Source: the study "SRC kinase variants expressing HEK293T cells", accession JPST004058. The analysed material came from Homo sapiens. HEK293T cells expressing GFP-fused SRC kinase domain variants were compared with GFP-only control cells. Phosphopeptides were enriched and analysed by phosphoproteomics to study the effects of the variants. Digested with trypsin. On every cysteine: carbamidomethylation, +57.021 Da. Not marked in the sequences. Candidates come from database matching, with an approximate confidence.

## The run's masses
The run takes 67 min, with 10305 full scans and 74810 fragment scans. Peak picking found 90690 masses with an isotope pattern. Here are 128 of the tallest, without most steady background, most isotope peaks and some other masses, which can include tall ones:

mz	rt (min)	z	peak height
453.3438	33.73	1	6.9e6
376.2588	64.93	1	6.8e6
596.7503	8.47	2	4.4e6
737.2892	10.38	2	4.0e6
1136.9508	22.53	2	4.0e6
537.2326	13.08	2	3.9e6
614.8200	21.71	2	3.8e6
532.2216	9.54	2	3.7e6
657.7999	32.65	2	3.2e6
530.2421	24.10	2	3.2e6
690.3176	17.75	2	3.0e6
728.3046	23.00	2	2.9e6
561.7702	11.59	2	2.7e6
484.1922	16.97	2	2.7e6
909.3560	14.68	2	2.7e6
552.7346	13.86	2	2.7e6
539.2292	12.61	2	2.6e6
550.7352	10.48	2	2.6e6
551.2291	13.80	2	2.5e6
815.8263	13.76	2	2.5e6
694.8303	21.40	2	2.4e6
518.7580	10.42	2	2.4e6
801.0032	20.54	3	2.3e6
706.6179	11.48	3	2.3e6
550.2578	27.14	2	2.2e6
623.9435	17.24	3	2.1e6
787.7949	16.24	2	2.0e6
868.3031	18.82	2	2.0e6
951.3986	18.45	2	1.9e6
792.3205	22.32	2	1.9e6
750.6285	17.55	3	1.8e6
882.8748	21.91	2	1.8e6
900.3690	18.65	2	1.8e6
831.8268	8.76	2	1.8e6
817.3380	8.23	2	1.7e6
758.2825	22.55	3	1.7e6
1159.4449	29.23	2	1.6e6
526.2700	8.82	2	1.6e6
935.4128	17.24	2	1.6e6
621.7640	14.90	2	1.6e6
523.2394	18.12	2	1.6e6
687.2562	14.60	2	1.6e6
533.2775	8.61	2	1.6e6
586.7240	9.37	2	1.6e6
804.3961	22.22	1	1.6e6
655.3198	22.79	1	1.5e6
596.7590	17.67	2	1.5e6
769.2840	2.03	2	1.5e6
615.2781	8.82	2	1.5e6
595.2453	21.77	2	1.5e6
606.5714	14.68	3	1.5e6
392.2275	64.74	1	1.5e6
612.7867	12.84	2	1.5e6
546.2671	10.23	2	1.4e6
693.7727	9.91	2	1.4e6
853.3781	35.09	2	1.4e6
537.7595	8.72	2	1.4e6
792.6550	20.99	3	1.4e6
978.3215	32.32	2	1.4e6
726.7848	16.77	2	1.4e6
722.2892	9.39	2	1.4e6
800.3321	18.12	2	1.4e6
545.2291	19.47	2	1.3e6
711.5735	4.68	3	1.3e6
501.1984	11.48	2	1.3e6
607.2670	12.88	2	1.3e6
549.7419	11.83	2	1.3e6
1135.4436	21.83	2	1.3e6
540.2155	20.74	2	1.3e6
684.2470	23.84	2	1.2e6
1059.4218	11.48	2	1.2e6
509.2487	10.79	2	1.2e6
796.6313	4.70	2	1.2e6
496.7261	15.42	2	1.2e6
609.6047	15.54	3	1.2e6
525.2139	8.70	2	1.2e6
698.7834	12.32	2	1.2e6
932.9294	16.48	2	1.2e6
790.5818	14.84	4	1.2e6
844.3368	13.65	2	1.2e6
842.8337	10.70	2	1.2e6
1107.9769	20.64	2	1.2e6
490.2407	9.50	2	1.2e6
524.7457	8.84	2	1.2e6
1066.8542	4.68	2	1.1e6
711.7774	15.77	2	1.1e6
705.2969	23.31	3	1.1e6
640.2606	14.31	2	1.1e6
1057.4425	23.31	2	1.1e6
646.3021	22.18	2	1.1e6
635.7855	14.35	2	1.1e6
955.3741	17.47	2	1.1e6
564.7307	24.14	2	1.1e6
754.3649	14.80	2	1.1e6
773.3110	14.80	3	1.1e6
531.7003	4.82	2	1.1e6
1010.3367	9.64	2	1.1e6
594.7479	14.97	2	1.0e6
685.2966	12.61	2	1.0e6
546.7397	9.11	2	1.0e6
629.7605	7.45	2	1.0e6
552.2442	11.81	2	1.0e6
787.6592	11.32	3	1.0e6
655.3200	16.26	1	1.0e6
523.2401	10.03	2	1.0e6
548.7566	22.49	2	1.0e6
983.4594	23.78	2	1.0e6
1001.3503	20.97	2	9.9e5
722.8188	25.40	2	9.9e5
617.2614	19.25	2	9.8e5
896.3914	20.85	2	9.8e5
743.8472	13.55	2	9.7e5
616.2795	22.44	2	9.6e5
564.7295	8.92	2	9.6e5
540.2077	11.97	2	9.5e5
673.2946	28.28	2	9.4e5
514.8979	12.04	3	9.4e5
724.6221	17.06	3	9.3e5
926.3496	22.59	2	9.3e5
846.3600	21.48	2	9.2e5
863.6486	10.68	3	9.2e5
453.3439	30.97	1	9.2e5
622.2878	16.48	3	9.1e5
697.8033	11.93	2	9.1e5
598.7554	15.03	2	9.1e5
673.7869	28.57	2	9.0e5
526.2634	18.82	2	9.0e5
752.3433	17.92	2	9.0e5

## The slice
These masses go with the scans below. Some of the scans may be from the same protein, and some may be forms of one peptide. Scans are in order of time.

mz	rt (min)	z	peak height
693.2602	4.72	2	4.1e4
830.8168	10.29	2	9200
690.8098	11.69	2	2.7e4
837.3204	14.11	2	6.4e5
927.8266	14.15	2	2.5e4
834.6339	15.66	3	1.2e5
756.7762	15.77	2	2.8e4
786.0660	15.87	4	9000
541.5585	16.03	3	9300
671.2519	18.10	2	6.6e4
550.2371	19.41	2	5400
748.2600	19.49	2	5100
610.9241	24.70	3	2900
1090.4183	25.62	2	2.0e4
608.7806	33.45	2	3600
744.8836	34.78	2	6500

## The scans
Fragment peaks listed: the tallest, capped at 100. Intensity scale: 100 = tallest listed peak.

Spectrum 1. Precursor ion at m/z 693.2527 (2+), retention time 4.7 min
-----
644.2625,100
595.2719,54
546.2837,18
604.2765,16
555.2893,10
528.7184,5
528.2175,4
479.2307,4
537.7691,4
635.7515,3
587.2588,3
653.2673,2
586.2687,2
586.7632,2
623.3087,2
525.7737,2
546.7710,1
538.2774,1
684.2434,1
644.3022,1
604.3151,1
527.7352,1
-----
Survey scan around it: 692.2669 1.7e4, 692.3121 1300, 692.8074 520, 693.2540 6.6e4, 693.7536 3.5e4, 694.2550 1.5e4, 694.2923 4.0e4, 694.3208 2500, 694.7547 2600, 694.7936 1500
Proposed sequence: YS[Phospho]PRHS[Phospho]RS[Phospho]R (unlikely)
Source protein: Serine/arginine-rich splicing factor 1 (SRSF1, Q07955), if the peptide is right
Fragment matches:
y7-H3PO4^2 479.2307
y7^2 528.2175
y7^2 M+1 528.7184
b5-H3PO4 623.3087
precursor-H3PO4^2 644.2625
precursor-H2O^2 684.2434

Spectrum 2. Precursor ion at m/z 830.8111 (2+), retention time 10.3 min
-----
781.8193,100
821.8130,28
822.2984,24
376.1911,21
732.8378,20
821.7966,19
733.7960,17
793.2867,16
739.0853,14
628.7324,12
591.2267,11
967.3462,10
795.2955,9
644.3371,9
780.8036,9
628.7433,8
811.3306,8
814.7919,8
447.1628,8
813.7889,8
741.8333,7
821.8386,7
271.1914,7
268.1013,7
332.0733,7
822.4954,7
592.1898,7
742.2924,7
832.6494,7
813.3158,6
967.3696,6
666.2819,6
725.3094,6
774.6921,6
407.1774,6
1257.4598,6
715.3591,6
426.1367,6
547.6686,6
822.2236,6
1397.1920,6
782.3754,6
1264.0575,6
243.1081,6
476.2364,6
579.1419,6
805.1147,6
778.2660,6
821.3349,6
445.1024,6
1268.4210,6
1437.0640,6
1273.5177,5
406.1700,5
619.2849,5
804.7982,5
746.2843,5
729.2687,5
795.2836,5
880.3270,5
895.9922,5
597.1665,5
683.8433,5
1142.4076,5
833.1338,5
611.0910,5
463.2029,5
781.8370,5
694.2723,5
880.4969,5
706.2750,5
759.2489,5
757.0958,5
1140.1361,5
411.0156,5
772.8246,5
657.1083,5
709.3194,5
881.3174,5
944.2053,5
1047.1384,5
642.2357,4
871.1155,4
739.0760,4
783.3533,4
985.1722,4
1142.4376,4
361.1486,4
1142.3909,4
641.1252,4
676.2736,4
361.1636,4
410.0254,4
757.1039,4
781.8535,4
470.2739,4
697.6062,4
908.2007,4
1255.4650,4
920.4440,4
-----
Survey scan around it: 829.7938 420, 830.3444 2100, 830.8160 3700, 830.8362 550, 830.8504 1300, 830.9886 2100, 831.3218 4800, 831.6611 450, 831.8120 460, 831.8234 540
Proposed sequence: QGGYGGSSSSSSY[Phospho]GSGR (unlikely)
Source protein: Heterogeneous nuclear ribonucleoprotein A1 (HNRNPA1, P09651) (or a close relative), if the peptide is right
Fragment matches:
b3 243.1081
y4 376.1911
b4 406.1700
a8 666.2819
b8-H2O 676.2736
b8 694.2723
y15-H2O^2 729.2687
precursor-H3PO4^2 781.8193
y7 793.2867
precursor-H2O^2 821.8130
precursor-NH3^2 822.2984
y8 880.3270
y9 967.3462
y13 1255.4650
b13-NH3 1268.4210

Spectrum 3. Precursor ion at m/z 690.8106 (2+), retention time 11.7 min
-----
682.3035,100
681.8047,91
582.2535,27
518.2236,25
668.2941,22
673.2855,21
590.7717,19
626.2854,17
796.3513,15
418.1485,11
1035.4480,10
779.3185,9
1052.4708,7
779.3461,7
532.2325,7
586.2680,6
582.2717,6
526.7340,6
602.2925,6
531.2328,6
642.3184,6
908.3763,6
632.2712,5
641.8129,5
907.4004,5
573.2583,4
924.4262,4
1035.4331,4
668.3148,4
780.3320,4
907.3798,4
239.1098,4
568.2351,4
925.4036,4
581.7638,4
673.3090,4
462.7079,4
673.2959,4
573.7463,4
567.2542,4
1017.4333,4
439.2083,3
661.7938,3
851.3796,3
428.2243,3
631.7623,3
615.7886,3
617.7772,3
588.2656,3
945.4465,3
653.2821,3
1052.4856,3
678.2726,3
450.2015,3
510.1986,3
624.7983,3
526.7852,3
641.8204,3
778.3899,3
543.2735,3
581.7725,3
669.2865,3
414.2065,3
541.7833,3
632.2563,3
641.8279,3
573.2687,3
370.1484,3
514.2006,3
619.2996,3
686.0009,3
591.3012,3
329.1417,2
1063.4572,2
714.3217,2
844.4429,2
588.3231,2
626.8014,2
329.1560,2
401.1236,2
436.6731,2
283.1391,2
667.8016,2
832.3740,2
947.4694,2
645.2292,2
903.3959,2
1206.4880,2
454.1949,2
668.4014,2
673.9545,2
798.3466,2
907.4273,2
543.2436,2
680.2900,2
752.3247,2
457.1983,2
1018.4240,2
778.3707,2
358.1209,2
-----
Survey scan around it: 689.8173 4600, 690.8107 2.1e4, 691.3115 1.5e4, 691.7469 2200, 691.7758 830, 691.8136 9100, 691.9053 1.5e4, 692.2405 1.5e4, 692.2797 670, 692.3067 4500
Proposed sequence: EAQQQQHLY[Phospho]R (confident)
Source protein: CREB-binding protein (CREBBP, Q92793)
Fragment matches:
b3 329.1417
y2-NH3 401.1236
y2 418.1485
y6-NH3^2 454.1949
b4 457.1983
y6^2 462.7079
y3-NH3 514.2006
y7-NH3^2 518.2236
y7^2 526.7340
y3 531.2328
b5-H2O 567.2542
b5-NH3 568.2351
y8-NH3^2 582.2535
y8^2 590.7717
y9-NH3^2 617.7772
y9^2 626.2854
precursor-H3PO4^2 641.8204
y4 668.2941
precursor-H2O^2 681.8047
precursor-NH3^2 682.3035
y5-NH3 779.3185
y5 796.3513
b7-H2O 832.3740
y6-NH3 907.3798
y6 924.4262
b8-H2O 945.4465
y7-NH3 1035.4480
y7 1052.4708
b9 1206.4880

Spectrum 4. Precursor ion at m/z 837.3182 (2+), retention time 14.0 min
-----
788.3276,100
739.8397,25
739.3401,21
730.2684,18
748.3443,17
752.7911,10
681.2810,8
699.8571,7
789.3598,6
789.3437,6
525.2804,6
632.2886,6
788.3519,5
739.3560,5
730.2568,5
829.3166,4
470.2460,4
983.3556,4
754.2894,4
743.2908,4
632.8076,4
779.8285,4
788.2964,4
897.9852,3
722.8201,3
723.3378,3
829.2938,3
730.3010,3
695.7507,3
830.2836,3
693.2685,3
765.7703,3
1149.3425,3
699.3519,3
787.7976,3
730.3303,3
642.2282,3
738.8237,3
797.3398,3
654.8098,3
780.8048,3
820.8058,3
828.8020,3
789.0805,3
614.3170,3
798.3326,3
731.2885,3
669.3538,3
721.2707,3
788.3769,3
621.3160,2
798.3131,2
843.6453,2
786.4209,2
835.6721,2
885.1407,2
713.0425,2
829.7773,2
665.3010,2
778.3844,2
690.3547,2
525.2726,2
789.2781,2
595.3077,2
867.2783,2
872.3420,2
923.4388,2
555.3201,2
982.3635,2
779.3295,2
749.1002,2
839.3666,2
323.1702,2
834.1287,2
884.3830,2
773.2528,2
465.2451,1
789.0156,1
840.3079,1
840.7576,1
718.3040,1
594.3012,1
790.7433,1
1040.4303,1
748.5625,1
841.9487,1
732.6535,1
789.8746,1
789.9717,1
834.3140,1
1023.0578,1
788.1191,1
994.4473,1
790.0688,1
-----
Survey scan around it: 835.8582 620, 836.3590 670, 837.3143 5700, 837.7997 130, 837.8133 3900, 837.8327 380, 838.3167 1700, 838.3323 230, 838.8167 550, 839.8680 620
Proposed sequence: VDGPRS[Phospho]PSY[Phospho]GRS[Phospho]R (unlikely); VDGPRS[Phospho]PS[Phospho]Y[Phospho]GRSR (unlikely); VDGPRS[Phospho]PS[Phospho]YGRS[Phospho]R (unlikely)
The site of the modification is ambiguous.
Source protein: Serine/arginine-rich splicing factor 1 (SRSF1, Q07955), if the peptide is right
Fragment matches for the leading candidate:
b5 525.2804
b6-H3PO4 594.3012
y11-H3PO4^2 681.2810
y11-H2O^2 721.2707
y11^2 730.2684
b8-H3PO4 778.3844
precursor-H3PO4^2 788.3276
b7 789.3437
precursor-NH3^2 828.8020
y6-H2O 867.2783
y7-H3PO4 884.3830
y7 982.3635
y8 1149.3425

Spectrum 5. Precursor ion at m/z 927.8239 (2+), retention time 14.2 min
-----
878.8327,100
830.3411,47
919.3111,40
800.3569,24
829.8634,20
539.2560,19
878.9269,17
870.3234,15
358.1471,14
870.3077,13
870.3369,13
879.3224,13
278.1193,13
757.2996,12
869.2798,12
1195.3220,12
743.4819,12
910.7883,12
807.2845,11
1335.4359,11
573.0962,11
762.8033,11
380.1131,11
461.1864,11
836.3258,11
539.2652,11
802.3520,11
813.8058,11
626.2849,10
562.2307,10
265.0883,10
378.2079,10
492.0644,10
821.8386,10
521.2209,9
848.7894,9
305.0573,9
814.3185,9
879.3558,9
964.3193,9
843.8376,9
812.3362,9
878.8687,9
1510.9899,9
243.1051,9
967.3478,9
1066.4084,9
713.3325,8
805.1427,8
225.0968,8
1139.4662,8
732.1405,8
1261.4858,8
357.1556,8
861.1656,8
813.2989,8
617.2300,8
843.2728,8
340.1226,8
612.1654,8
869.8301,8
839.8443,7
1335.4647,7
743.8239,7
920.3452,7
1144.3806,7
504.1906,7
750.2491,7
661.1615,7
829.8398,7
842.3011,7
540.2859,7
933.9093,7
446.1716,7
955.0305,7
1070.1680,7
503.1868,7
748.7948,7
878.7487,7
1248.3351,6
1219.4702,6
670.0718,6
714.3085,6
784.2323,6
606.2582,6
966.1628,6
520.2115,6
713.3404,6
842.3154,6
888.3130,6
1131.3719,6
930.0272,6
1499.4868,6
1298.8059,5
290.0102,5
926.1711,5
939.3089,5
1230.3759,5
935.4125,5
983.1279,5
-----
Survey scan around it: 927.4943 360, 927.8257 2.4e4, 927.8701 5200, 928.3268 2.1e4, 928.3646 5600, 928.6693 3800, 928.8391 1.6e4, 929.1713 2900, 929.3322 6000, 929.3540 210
Proposed sequence: NQGGYGGS[Phospho]SS[Phospho]SSSYGSGR (possible); NQGGYGGSS[Phospho]S[Phospho]SSSYGSGR (unlikely)
The site of the modification is ambiguous.
Source protein: Heterogeneous nuclear ribonucleoprotein A1 (HNRNPA1, P09651) (or a close relative), if the peptide is right
Fragment matches for the leading candidate:
b2-H2O 225.0968
b2 243.1051
b4-NH3 340.1226
b4 357.1556
b5-NH3 503.1868
b5 520.2115
y5 539.2560
b7-NH3 617.2300
y6 626.2849
y7 713.3325
b8-NH3 784.2323
y8 800.3569
precursor-H3PO4^2 878.8327
precursor-NH3^2 919.3111
y9 967.3478
b12-H3PO4 1131.3719
y13 1335.4359

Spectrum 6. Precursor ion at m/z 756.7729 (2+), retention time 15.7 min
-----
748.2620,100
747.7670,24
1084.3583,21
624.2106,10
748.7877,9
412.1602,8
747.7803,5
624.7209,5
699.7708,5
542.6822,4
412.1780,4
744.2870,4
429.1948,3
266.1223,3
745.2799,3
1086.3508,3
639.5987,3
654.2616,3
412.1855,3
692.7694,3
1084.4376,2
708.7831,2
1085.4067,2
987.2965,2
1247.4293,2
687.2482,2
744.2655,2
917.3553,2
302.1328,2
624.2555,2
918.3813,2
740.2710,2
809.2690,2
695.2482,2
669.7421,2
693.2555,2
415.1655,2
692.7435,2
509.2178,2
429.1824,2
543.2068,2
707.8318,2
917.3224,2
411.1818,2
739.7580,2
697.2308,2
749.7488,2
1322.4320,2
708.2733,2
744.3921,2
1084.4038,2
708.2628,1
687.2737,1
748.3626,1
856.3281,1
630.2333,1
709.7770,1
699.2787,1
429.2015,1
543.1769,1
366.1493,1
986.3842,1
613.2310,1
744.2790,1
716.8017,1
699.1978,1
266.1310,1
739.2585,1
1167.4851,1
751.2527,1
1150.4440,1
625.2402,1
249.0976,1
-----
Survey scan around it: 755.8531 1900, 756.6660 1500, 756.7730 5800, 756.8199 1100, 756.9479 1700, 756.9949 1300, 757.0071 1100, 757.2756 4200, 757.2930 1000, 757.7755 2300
Proposed sequence: QHYPY[Phospho]GGPY[Phospho]DR (confident)
Source protein: AT-rich interactive domain-containing protein 1A (ARID1A, O14497)
Fragment matches:
b2-NH3 249.0976
b2 266.1223
b3-H2O 411.1818
b3-NH3 412.1602
b3 429.1824
b4-NH3 509.2178
y8^2 542.6822
y9^2 624.2106
y4 630.2333
y5 687.2482
y10^2 692.7435
y6 744.2655
precursor-H2O^2 747.7670
precursor-NH3^2 748.2620
b5-H2O 751.2527
b6-NH3 809.2690
y7 987.2965
y8 1084.3583
y9 1247.4293

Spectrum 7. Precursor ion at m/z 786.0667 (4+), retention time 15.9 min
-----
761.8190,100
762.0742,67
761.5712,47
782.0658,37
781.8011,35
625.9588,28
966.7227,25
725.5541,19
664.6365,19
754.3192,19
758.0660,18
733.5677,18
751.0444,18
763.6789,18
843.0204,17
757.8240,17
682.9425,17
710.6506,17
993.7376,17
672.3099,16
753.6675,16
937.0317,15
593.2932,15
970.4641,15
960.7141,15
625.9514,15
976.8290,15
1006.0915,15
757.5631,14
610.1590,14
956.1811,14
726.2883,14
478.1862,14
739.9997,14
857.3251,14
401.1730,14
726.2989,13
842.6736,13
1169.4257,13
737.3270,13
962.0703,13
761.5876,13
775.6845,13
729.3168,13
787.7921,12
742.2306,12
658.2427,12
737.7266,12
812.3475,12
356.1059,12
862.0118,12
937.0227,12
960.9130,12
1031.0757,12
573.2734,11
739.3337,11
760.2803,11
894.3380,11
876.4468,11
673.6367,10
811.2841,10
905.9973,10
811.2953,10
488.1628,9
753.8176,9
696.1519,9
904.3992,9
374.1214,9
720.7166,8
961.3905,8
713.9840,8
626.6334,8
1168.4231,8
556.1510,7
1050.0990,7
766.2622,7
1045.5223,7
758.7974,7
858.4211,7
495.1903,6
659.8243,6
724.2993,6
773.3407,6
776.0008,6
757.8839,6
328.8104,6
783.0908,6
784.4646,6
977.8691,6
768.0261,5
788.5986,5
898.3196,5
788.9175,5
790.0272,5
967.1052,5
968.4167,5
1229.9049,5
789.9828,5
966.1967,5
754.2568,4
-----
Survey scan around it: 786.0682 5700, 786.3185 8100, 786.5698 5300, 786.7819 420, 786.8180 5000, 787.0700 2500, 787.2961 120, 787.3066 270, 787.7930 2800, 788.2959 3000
Proposed sequence: NEEDEGHSNSS[Phospho]PRHS[Phospho]EAATAQREEWK (possible); NEEDEGHSNS[Phospho]S[Phospho]PRHSEAATAQREEWK (unlikely); NEEDEGHSNS[Phospho]SPRHS[Phospho]EAATAQREEWK (unlikely); NEEDEGHS[Phospho]NSS[Phospho]PRHSEAATAQREEWK (unlikely)
The site of the modification is ambiguous.
Source protein: Heterogeneous nuclear ribonucleoprotein D0 (HNRNPD, Q14103), if the peptide is right
Fragment matches for the leading candidate:
b3-NH3 356.1059
b4 488.1628
y4-H2O 573.2734
y15^3 625.9514
y11^2 659.8243
b13^2 760.2803
precursor-H3PO4^4 761.5712
precursor-H3PO4^4 M+1 761.8190
precursor-H3PO4^4 M+2 762.0742
precursor-NH3^4 781.8011
b7 811.2841
b8 898.3196
b24^3 937.0227
y24^3 966.7227
b16^2 976.8290
b11-H3PO4 1168.4231

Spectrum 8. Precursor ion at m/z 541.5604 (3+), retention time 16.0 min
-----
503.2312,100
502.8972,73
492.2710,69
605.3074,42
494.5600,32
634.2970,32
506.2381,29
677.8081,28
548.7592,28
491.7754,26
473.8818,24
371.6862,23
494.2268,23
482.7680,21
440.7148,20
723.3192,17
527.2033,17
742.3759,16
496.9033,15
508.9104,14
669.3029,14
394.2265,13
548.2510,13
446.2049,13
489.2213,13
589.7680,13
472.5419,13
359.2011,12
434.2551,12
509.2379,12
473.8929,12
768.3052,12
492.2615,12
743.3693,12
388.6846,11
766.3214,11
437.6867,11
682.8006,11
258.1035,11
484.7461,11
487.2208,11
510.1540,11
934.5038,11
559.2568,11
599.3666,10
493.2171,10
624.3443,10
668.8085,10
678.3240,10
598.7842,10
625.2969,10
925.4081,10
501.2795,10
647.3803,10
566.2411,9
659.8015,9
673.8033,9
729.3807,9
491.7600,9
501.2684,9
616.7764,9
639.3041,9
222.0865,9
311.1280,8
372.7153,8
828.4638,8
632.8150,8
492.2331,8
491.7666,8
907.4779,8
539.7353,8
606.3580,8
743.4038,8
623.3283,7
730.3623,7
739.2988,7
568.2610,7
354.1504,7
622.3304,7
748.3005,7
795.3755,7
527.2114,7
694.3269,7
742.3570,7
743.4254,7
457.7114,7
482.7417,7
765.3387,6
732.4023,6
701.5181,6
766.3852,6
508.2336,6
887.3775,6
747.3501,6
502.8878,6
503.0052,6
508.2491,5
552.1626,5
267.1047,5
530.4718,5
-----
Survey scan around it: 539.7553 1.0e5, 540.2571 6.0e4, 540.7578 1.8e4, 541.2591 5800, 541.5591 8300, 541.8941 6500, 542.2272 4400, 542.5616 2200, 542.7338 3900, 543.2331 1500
Proposed sequence: S[Phospho]TSATDTHHVEMAR (possible); ST[Phospho]SATDTHHVEMAR (unlikely); STS[Phospho]ATDTHHVEMAR (unlikely)
The site of the modification is ambiguous.
Source protein: Branched-chain alpha-ketoacid dehydrogenase kinase (BCKDK, O14874)
Fragment matches for the leading candidate:
b3-H3PO4 258.1035
y6^2 371.6862
y4-NH3 489.2213
y4 506.2381
b5-H2O 510.1540
y9-NH3^2 539.7353
y9^2 548.2510
y10-H2O^2 589.7680
y10^2 598.7842
y5 605.3074
y11-H2O^2 625.2969
y11^2 634.2970
y12-H2O^2 668.8085
y12-NH3^2 669.3029
y12^2 677.8081
y6 742.3759

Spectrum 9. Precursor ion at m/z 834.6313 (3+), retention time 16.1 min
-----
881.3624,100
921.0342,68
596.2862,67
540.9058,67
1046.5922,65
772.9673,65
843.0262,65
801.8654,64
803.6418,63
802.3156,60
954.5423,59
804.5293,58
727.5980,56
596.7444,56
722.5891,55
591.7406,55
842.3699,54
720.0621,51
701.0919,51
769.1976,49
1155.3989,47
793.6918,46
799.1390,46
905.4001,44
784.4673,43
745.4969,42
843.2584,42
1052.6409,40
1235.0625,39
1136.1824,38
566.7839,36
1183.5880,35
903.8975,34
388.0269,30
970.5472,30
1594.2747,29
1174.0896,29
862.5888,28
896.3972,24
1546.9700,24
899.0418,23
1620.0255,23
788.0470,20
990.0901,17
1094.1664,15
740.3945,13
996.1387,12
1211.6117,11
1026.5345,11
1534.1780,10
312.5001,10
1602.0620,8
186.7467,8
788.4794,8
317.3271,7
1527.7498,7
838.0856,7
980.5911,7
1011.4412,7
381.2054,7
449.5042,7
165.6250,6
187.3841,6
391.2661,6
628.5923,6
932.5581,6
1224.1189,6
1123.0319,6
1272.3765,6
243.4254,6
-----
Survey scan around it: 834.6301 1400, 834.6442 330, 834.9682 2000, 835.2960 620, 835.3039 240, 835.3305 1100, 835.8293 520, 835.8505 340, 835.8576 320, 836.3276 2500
Proposed sequence: no peptide assigned

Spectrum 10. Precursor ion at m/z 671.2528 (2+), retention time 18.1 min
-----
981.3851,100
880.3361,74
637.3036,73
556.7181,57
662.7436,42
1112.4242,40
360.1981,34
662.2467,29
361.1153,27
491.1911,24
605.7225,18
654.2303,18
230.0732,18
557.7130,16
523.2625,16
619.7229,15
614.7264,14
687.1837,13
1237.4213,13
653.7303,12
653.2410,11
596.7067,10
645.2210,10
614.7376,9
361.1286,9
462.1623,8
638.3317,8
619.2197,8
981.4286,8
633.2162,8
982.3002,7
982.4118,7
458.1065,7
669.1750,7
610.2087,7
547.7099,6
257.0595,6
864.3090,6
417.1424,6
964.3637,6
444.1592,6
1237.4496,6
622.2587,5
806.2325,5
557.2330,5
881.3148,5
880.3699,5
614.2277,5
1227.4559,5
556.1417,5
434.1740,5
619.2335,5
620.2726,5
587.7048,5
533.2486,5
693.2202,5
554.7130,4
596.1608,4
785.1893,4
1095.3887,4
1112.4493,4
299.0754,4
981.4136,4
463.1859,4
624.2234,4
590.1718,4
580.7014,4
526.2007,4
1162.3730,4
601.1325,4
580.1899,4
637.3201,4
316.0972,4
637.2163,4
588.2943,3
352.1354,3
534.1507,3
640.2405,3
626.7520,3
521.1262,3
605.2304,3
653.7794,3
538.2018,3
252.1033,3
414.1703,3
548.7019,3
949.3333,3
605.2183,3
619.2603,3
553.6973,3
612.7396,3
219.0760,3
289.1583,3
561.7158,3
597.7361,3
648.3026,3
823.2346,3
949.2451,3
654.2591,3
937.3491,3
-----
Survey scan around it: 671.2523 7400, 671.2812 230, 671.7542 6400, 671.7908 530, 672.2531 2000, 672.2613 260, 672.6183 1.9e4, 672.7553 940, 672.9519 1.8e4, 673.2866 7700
Proposed sequence: NDMTY[Phospho]NYANR (confident)
Source protein: AT-rich interactive domain-containing protein 1A (ARID1A, O14497)
Fragment matches:
b2 230.0732
y2 289.1583
y3 360.1981
b3 361.1153
b4-H2O 444.1592
b4 462.1623
y7^2 491.1911
y4 523.2625
y8-H2O^2 547.7099
y8^2 556.7181
y9-H2O^2 605.2183
y9-NH3^2 605.7225
y9^2 614.2277
y5-NH3 620.2726
precursor-H3PO4^2 622.2587
y5 637.3036
precursor-H2O^2 662.2467
precursor-NH3^2 662.7436
b5-H2O 687.1837
y6 880.3361
y7-NH3 964.3637
y7 981.3851
b7 982.3002
y8-NH3 1095.3887
y8 1112.4242
y9 1227.4559

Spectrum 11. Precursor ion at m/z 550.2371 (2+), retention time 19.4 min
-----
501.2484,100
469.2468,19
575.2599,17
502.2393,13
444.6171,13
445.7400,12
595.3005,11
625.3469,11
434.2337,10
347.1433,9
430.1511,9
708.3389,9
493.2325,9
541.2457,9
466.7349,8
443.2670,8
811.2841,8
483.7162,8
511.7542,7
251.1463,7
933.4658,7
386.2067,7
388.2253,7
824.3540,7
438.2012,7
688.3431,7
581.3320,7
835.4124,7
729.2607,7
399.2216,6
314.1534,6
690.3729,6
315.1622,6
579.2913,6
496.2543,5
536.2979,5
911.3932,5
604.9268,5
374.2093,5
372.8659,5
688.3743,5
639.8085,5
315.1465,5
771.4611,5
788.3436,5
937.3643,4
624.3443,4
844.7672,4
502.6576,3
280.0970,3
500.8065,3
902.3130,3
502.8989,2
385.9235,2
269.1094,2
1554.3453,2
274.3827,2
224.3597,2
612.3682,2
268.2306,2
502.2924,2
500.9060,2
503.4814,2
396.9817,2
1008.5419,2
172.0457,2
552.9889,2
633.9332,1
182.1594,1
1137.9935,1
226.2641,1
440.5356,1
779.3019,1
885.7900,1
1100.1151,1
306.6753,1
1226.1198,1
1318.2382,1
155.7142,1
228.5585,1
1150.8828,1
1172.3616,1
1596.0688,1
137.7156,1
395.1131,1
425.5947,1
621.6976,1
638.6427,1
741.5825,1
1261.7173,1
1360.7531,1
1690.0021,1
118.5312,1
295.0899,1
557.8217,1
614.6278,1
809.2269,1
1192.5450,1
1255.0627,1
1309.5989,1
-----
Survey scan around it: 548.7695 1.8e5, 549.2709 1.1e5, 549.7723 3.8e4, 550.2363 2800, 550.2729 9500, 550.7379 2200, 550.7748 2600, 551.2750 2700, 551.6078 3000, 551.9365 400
Proposed sequence: S[Phospho]PFLHSGM[Oxidation]K (confident)
Source protein: AT-rich interactive domain-containing protein 1A (ARID1A, O14497)
Fragment matches:
b3-H3PO4 314.1534
y4 438.2012
y8^2 466.7349
precursor-H3PO4^2 501.2484
y5 575.2599
y6-CH4SO 624.3443
y6 688.3431
b7-H3PO4 708.3389
y7 835.4124

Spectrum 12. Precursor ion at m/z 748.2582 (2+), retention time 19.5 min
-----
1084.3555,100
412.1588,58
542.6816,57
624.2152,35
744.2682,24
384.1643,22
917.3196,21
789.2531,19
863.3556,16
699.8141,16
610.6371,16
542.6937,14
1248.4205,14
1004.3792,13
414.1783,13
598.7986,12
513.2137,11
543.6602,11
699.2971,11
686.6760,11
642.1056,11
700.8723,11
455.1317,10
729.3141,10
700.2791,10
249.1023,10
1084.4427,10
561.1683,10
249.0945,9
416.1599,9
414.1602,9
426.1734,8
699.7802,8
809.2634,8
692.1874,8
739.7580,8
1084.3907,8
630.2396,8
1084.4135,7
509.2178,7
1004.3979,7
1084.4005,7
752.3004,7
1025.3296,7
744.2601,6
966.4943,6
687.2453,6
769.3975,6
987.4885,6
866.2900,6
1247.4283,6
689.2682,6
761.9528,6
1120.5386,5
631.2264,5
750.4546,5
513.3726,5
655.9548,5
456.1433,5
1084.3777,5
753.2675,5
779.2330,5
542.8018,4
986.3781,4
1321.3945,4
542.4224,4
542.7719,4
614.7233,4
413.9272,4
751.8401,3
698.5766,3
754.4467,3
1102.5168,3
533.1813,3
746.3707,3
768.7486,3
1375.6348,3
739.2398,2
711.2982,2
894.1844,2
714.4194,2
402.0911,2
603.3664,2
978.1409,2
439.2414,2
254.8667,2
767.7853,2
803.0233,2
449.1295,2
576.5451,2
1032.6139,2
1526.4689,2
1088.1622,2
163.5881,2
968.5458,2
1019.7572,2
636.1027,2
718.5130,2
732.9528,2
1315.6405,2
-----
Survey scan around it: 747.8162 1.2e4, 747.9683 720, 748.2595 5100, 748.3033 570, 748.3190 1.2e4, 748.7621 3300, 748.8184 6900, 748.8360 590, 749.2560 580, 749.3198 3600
Compared with scan 6, the neutral mass is about 17.03 Da lighter. The peaks in common include scan 6's y4, y5, y6, y8, y8^2, y9 and y9^2. Moved by the same mass: that scan's b2 to 249.0945, b3 to 412.1588.
Proposed sequence: [Gln->pyro-Glu]-QHYPY[Phospho]GGPY[Phospho]DR (confident)
Source protein: AT-rich interactive domain-containing protein 1A (ARID1A, O14497)
Fragment matches:
b2 249.0945
a3 384.1643
b3 412.1588
int PY[Phospho]GG 455.1317
b4 509.2178
y3 533.1813
y8^2 542.6816
y9^2 624.2152
y4 630.2396
y5 687.2453
precursor-H2O^2 739.2398
precursor-NH3^2 739.7580
y6 744.2682
b6 809.2634
b7 866.2900
y8 1084.3555
y9 1247.4283
b10 1321.3945

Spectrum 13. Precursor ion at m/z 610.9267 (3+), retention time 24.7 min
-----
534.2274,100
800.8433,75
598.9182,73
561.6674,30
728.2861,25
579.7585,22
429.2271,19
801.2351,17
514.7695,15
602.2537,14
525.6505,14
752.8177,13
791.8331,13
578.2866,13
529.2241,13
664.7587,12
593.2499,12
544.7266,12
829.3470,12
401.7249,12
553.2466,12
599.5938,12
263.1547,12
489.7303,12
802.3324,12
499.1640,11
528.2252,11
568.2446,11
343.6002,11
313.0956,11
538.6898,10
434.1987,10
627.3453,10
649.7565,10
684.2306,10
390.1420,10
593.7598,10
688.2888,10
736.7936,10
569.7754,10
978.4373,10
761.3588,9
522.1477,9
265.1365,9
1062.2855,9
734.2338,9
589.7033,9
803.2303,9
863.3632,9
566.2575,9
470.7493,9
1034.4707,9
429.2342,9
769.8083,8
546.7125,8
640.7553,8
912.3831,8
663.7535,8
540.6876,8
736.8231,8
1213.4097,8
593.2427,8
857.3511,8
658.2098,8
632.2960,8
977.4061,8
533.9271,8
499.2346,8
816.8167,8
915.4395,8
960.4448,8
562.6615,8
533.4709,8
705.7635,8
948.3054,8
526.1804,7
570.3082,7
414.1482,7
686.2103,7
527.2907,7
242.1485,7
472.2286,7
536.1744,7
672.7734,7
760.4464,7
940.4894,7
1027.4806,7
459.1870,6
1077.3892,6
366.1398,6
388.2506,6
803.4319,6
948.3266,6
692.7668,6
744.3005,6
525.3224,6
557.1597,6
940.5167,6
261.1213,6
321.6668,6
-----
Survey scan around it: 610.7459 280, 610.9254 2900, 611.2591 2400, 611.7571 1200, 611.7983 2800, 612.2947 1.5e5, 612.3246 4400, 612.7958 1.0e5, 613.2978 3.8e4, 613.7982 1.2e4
Proposed sequence: ETPY[Phospho]SEEDFQHLQK (probable)
Source protein: Protein MIS12 homolog (MIS12, Q9H081)
Fragment matches:
y3 388.2506
y4 525.3224
y12^3 534.2274
y9-H2O^2 578.2866
b5 658.2098
b12-H2O^2 769.8083
y12-H2O^2 791.8331
y12^2 800.8433
y8-NH3 1027.4806

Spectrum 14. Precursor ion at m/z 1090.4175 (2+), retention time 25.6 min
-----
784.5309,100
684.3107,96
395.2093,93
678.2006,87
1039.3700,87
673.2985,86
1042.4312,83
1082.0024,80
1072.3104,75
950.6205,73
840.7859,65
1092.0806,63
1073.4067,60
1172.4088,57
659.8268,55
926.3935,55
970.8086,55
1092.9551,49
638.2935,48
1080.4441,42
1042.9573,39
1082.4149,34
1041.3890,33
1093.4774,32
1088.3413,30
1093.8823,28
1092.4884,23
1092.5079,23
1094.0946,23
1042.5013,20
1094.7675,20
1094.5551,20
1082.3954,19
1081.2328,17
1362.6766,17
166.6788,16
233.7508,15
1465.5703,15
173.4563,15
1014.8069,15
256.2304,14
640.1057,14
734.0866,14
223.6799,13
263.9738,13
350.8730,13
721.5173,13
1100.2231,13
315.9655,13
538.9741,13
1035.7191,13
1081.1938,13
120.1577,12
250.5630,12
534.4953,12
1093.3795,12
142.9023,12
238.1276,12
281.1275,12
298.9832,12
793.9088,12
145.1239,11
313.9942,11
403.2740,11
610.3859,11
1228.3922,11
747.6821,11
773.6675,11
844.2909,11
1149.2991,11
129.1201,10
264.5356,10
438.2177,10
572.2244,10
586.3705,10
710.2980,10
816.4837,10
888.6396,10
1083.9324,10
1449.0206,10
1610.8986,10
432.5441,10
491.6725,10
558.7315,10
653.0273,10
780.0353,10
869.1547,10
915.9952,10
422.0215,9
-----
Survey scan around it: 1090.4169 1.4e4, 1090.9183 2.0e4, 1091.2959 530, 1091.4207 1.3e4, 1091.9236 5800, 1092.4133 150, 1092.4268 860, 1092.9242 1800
Proposed sequence: DAEDAVY[Phospho]GRDGYDYDGYR (possible); DAEDAVYGRDGY[Phospho]DYDGYR (unlikely)
The site of the modification is ambiguous.
Source protein: Serine/arginine-rich splicing factor 1 (SRSF1, Q07955), if the peptide is right
Fragment matches for the leading candidate:
y3 395.2093
y5 673.2985
b7 844.2909
b9-H2O 1039.3700
b10 1172.4088

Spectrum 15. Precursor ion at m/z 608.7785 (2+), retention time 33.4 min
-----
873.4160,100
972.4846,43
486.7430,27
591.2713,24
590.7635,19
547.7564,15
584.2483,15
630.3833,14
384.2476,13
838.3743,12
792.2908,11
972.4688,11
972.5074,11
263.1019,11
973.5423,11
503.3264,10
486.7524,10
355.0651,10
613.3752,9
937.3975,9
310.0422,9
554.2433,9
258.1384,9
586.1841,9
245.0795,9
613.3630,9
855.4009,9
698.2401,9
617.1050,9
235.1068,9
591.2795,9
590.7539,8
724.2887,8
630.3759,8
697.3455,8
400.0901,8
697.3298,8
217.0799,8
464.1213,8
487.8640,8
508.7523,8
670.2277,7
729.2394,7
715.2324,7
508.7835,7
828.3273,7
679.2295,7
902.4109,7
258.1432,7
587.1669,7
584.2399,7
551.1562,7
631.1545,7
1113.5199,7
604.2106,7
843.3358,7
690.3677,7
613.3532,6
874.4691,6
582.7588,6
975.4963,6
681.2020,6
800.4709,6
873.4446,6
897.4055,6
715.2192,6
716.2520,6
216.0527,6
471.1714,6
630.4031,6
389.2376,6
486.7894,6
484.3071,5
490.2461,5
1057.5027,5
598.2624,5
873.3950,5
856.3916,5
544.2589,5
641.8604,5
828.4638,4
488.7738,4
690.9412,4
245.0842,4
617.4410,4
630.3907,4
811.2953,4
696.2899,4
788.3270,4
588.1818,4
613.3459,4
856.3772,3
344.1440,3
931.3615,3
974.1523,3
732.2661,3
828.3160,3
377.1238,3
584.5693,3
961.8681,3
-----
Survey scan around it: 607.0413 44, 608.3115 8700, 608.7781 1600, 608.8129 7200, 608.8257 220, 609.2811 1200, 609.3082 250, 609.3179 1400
Proposed sequence: DEVY[Phospho]QILEK (confident)
Source protein: Kinesin-like protein KIF11 (KIF11, P52732)
Fragment matches:
a2 217.0799
b2 245.0795
y2-H2O 258.1432
b3 344.1440
y3 389.2376
y4-H2O 484.3071
y7^2 486.7430
int VY[Phospho]QI 584.2483
b4 587.1669
int Y[Phospho]QIL 598.2624
y5-NH3 613.3532
y5 630.3833
b5 715.2324
b6-NH3 811.2953
b6 828.3160
y6-H2O 855.4009
y6-NH3 856.3916
y6 873.4160
y7 972.4846

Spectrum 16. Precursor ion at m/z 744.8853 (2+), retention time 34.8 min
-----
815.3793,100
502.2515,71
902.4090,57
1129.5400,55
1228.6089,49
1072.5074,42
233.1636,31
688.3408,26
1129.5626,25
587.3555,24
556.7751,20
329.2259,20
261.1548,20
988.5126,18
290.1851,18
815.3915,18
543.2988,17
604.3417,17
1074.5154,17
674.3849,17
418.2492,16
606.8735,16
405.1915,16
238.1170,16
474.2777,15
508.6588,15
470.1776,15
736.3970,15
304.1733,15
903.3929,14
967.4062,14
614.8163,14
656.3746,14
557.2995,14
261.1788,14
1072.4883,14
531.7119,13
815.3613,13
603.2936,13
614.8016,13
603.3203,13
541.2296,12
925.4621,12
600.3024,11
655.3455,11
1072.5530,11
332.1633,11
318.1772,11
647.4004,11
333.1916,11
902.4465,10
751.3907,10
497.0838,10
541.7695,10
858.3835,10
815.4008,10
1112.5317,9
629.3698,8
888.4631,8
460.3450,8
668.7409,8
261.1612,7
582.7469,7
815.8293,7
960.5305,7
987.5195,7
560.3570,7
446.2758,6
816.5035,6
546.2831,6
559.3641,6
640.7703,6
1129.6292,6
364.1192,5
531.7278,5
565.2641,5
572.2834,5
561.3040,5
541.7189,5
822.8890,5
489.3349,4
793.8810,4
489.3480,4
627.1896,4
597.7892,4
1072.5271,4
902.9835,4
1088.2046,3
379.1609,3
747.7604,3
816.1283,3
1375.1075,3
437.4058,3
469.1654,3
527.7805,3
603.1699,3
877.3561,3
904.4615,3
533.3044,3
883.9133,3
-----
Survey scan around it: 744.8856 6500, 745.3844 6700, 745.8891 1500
Proposed sequence: IFVGGLSPDTPEEK (confident)
Source protein: Heterogeneous nuclear ribonucleoprotein D0 (HNRNPD, Q14103)
Fragment matches:
a2 233.1636
b2 261.1612
y3 405.1915
a5 446.2758
b5 474.2777
y4 502.2515
a6 559.3641
y11^2 565.2641
b6 587.3555
y5 603.2936
y12^2 614.8016
b7-H2O 656.3746
b7 674.3849
y13^2 688.3408
y7 815.3793
y8 902.4090
b10 987.5195
y10 1072.5074
y11-NH3 1112.5317
y11 1129.5400
y12 1228.6089

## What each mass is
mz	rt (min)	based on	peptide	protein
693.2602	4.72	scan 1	YS[Phospho]PRHS[Phospho]RS[Phospho]R (only a guess)	SRSF1, if the peptide is right
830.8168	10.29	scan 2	QGGYGGSSSSSSY[Phospho]GSGR (only a guess)	HNRNPA1 (or a close relative), if the peptide is right
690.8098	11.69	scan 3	EAQQQQHLY[Phospho]R	CREBBP
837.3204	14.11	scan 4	VDGPRS[Phospho]PSY[Phospho]GRS[Phospho]R (only a guess)	SRSF1, if the peptide is right
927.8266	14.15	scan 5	NQGGYGGS[Phospho]SS[Phospho]SSSYGSGR (only a guess)	HNRNPA1 (or a close relative), if the peptide is right
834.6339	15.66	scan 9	not assigned	-
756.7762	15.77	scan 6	QHYPY[Phospho]GGPY[Phospho]DR	ARID1A
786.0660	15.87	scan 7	NEEDEGHSNSS[Phospho]PRHS[Phospho]EAATAQREEWK (only a guess)	HNRNPD, if the peptide is right
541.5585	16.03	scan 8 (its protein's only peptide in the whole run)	S[Phospho]TSATDTHHVEMAR (site uncertain)	BCKDK (rests on one peptide)
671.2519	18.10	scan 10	NDMTY[Phospho]NYANR	ARID1A
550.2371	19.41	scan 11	S[Phospho]PFLHSGM[Oxidation]K	ARID1A
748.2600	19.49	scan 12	[Gln->pyro-Glu]-QHYPY[Phospho]GGPY[Phospho]DR	ARID1A
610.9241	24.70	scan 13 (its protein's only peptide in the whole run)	ETPY[Phospho]SEEDFQHLQK	MIS12 (rests on one peptide)
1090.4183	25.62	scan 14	DAEDAVY[Phospho]GRDGYDYDGYR (only a guess)	SRSF1, if the peptide is right
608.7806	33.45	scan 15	DEVY[Phospho]QILEK	KIF11
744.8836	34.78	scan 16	IFVGGLSPDTPEEK	HNRNPD

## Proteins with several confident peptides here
- Scans 6, 10, 11 and 12: 3 peptides of AT-rich interactive domain-containing protein 1A (ARID1A, O14497). These scans cover residues 1277-1287, 1502-1511 and 1604-1612 of its 2285 residues.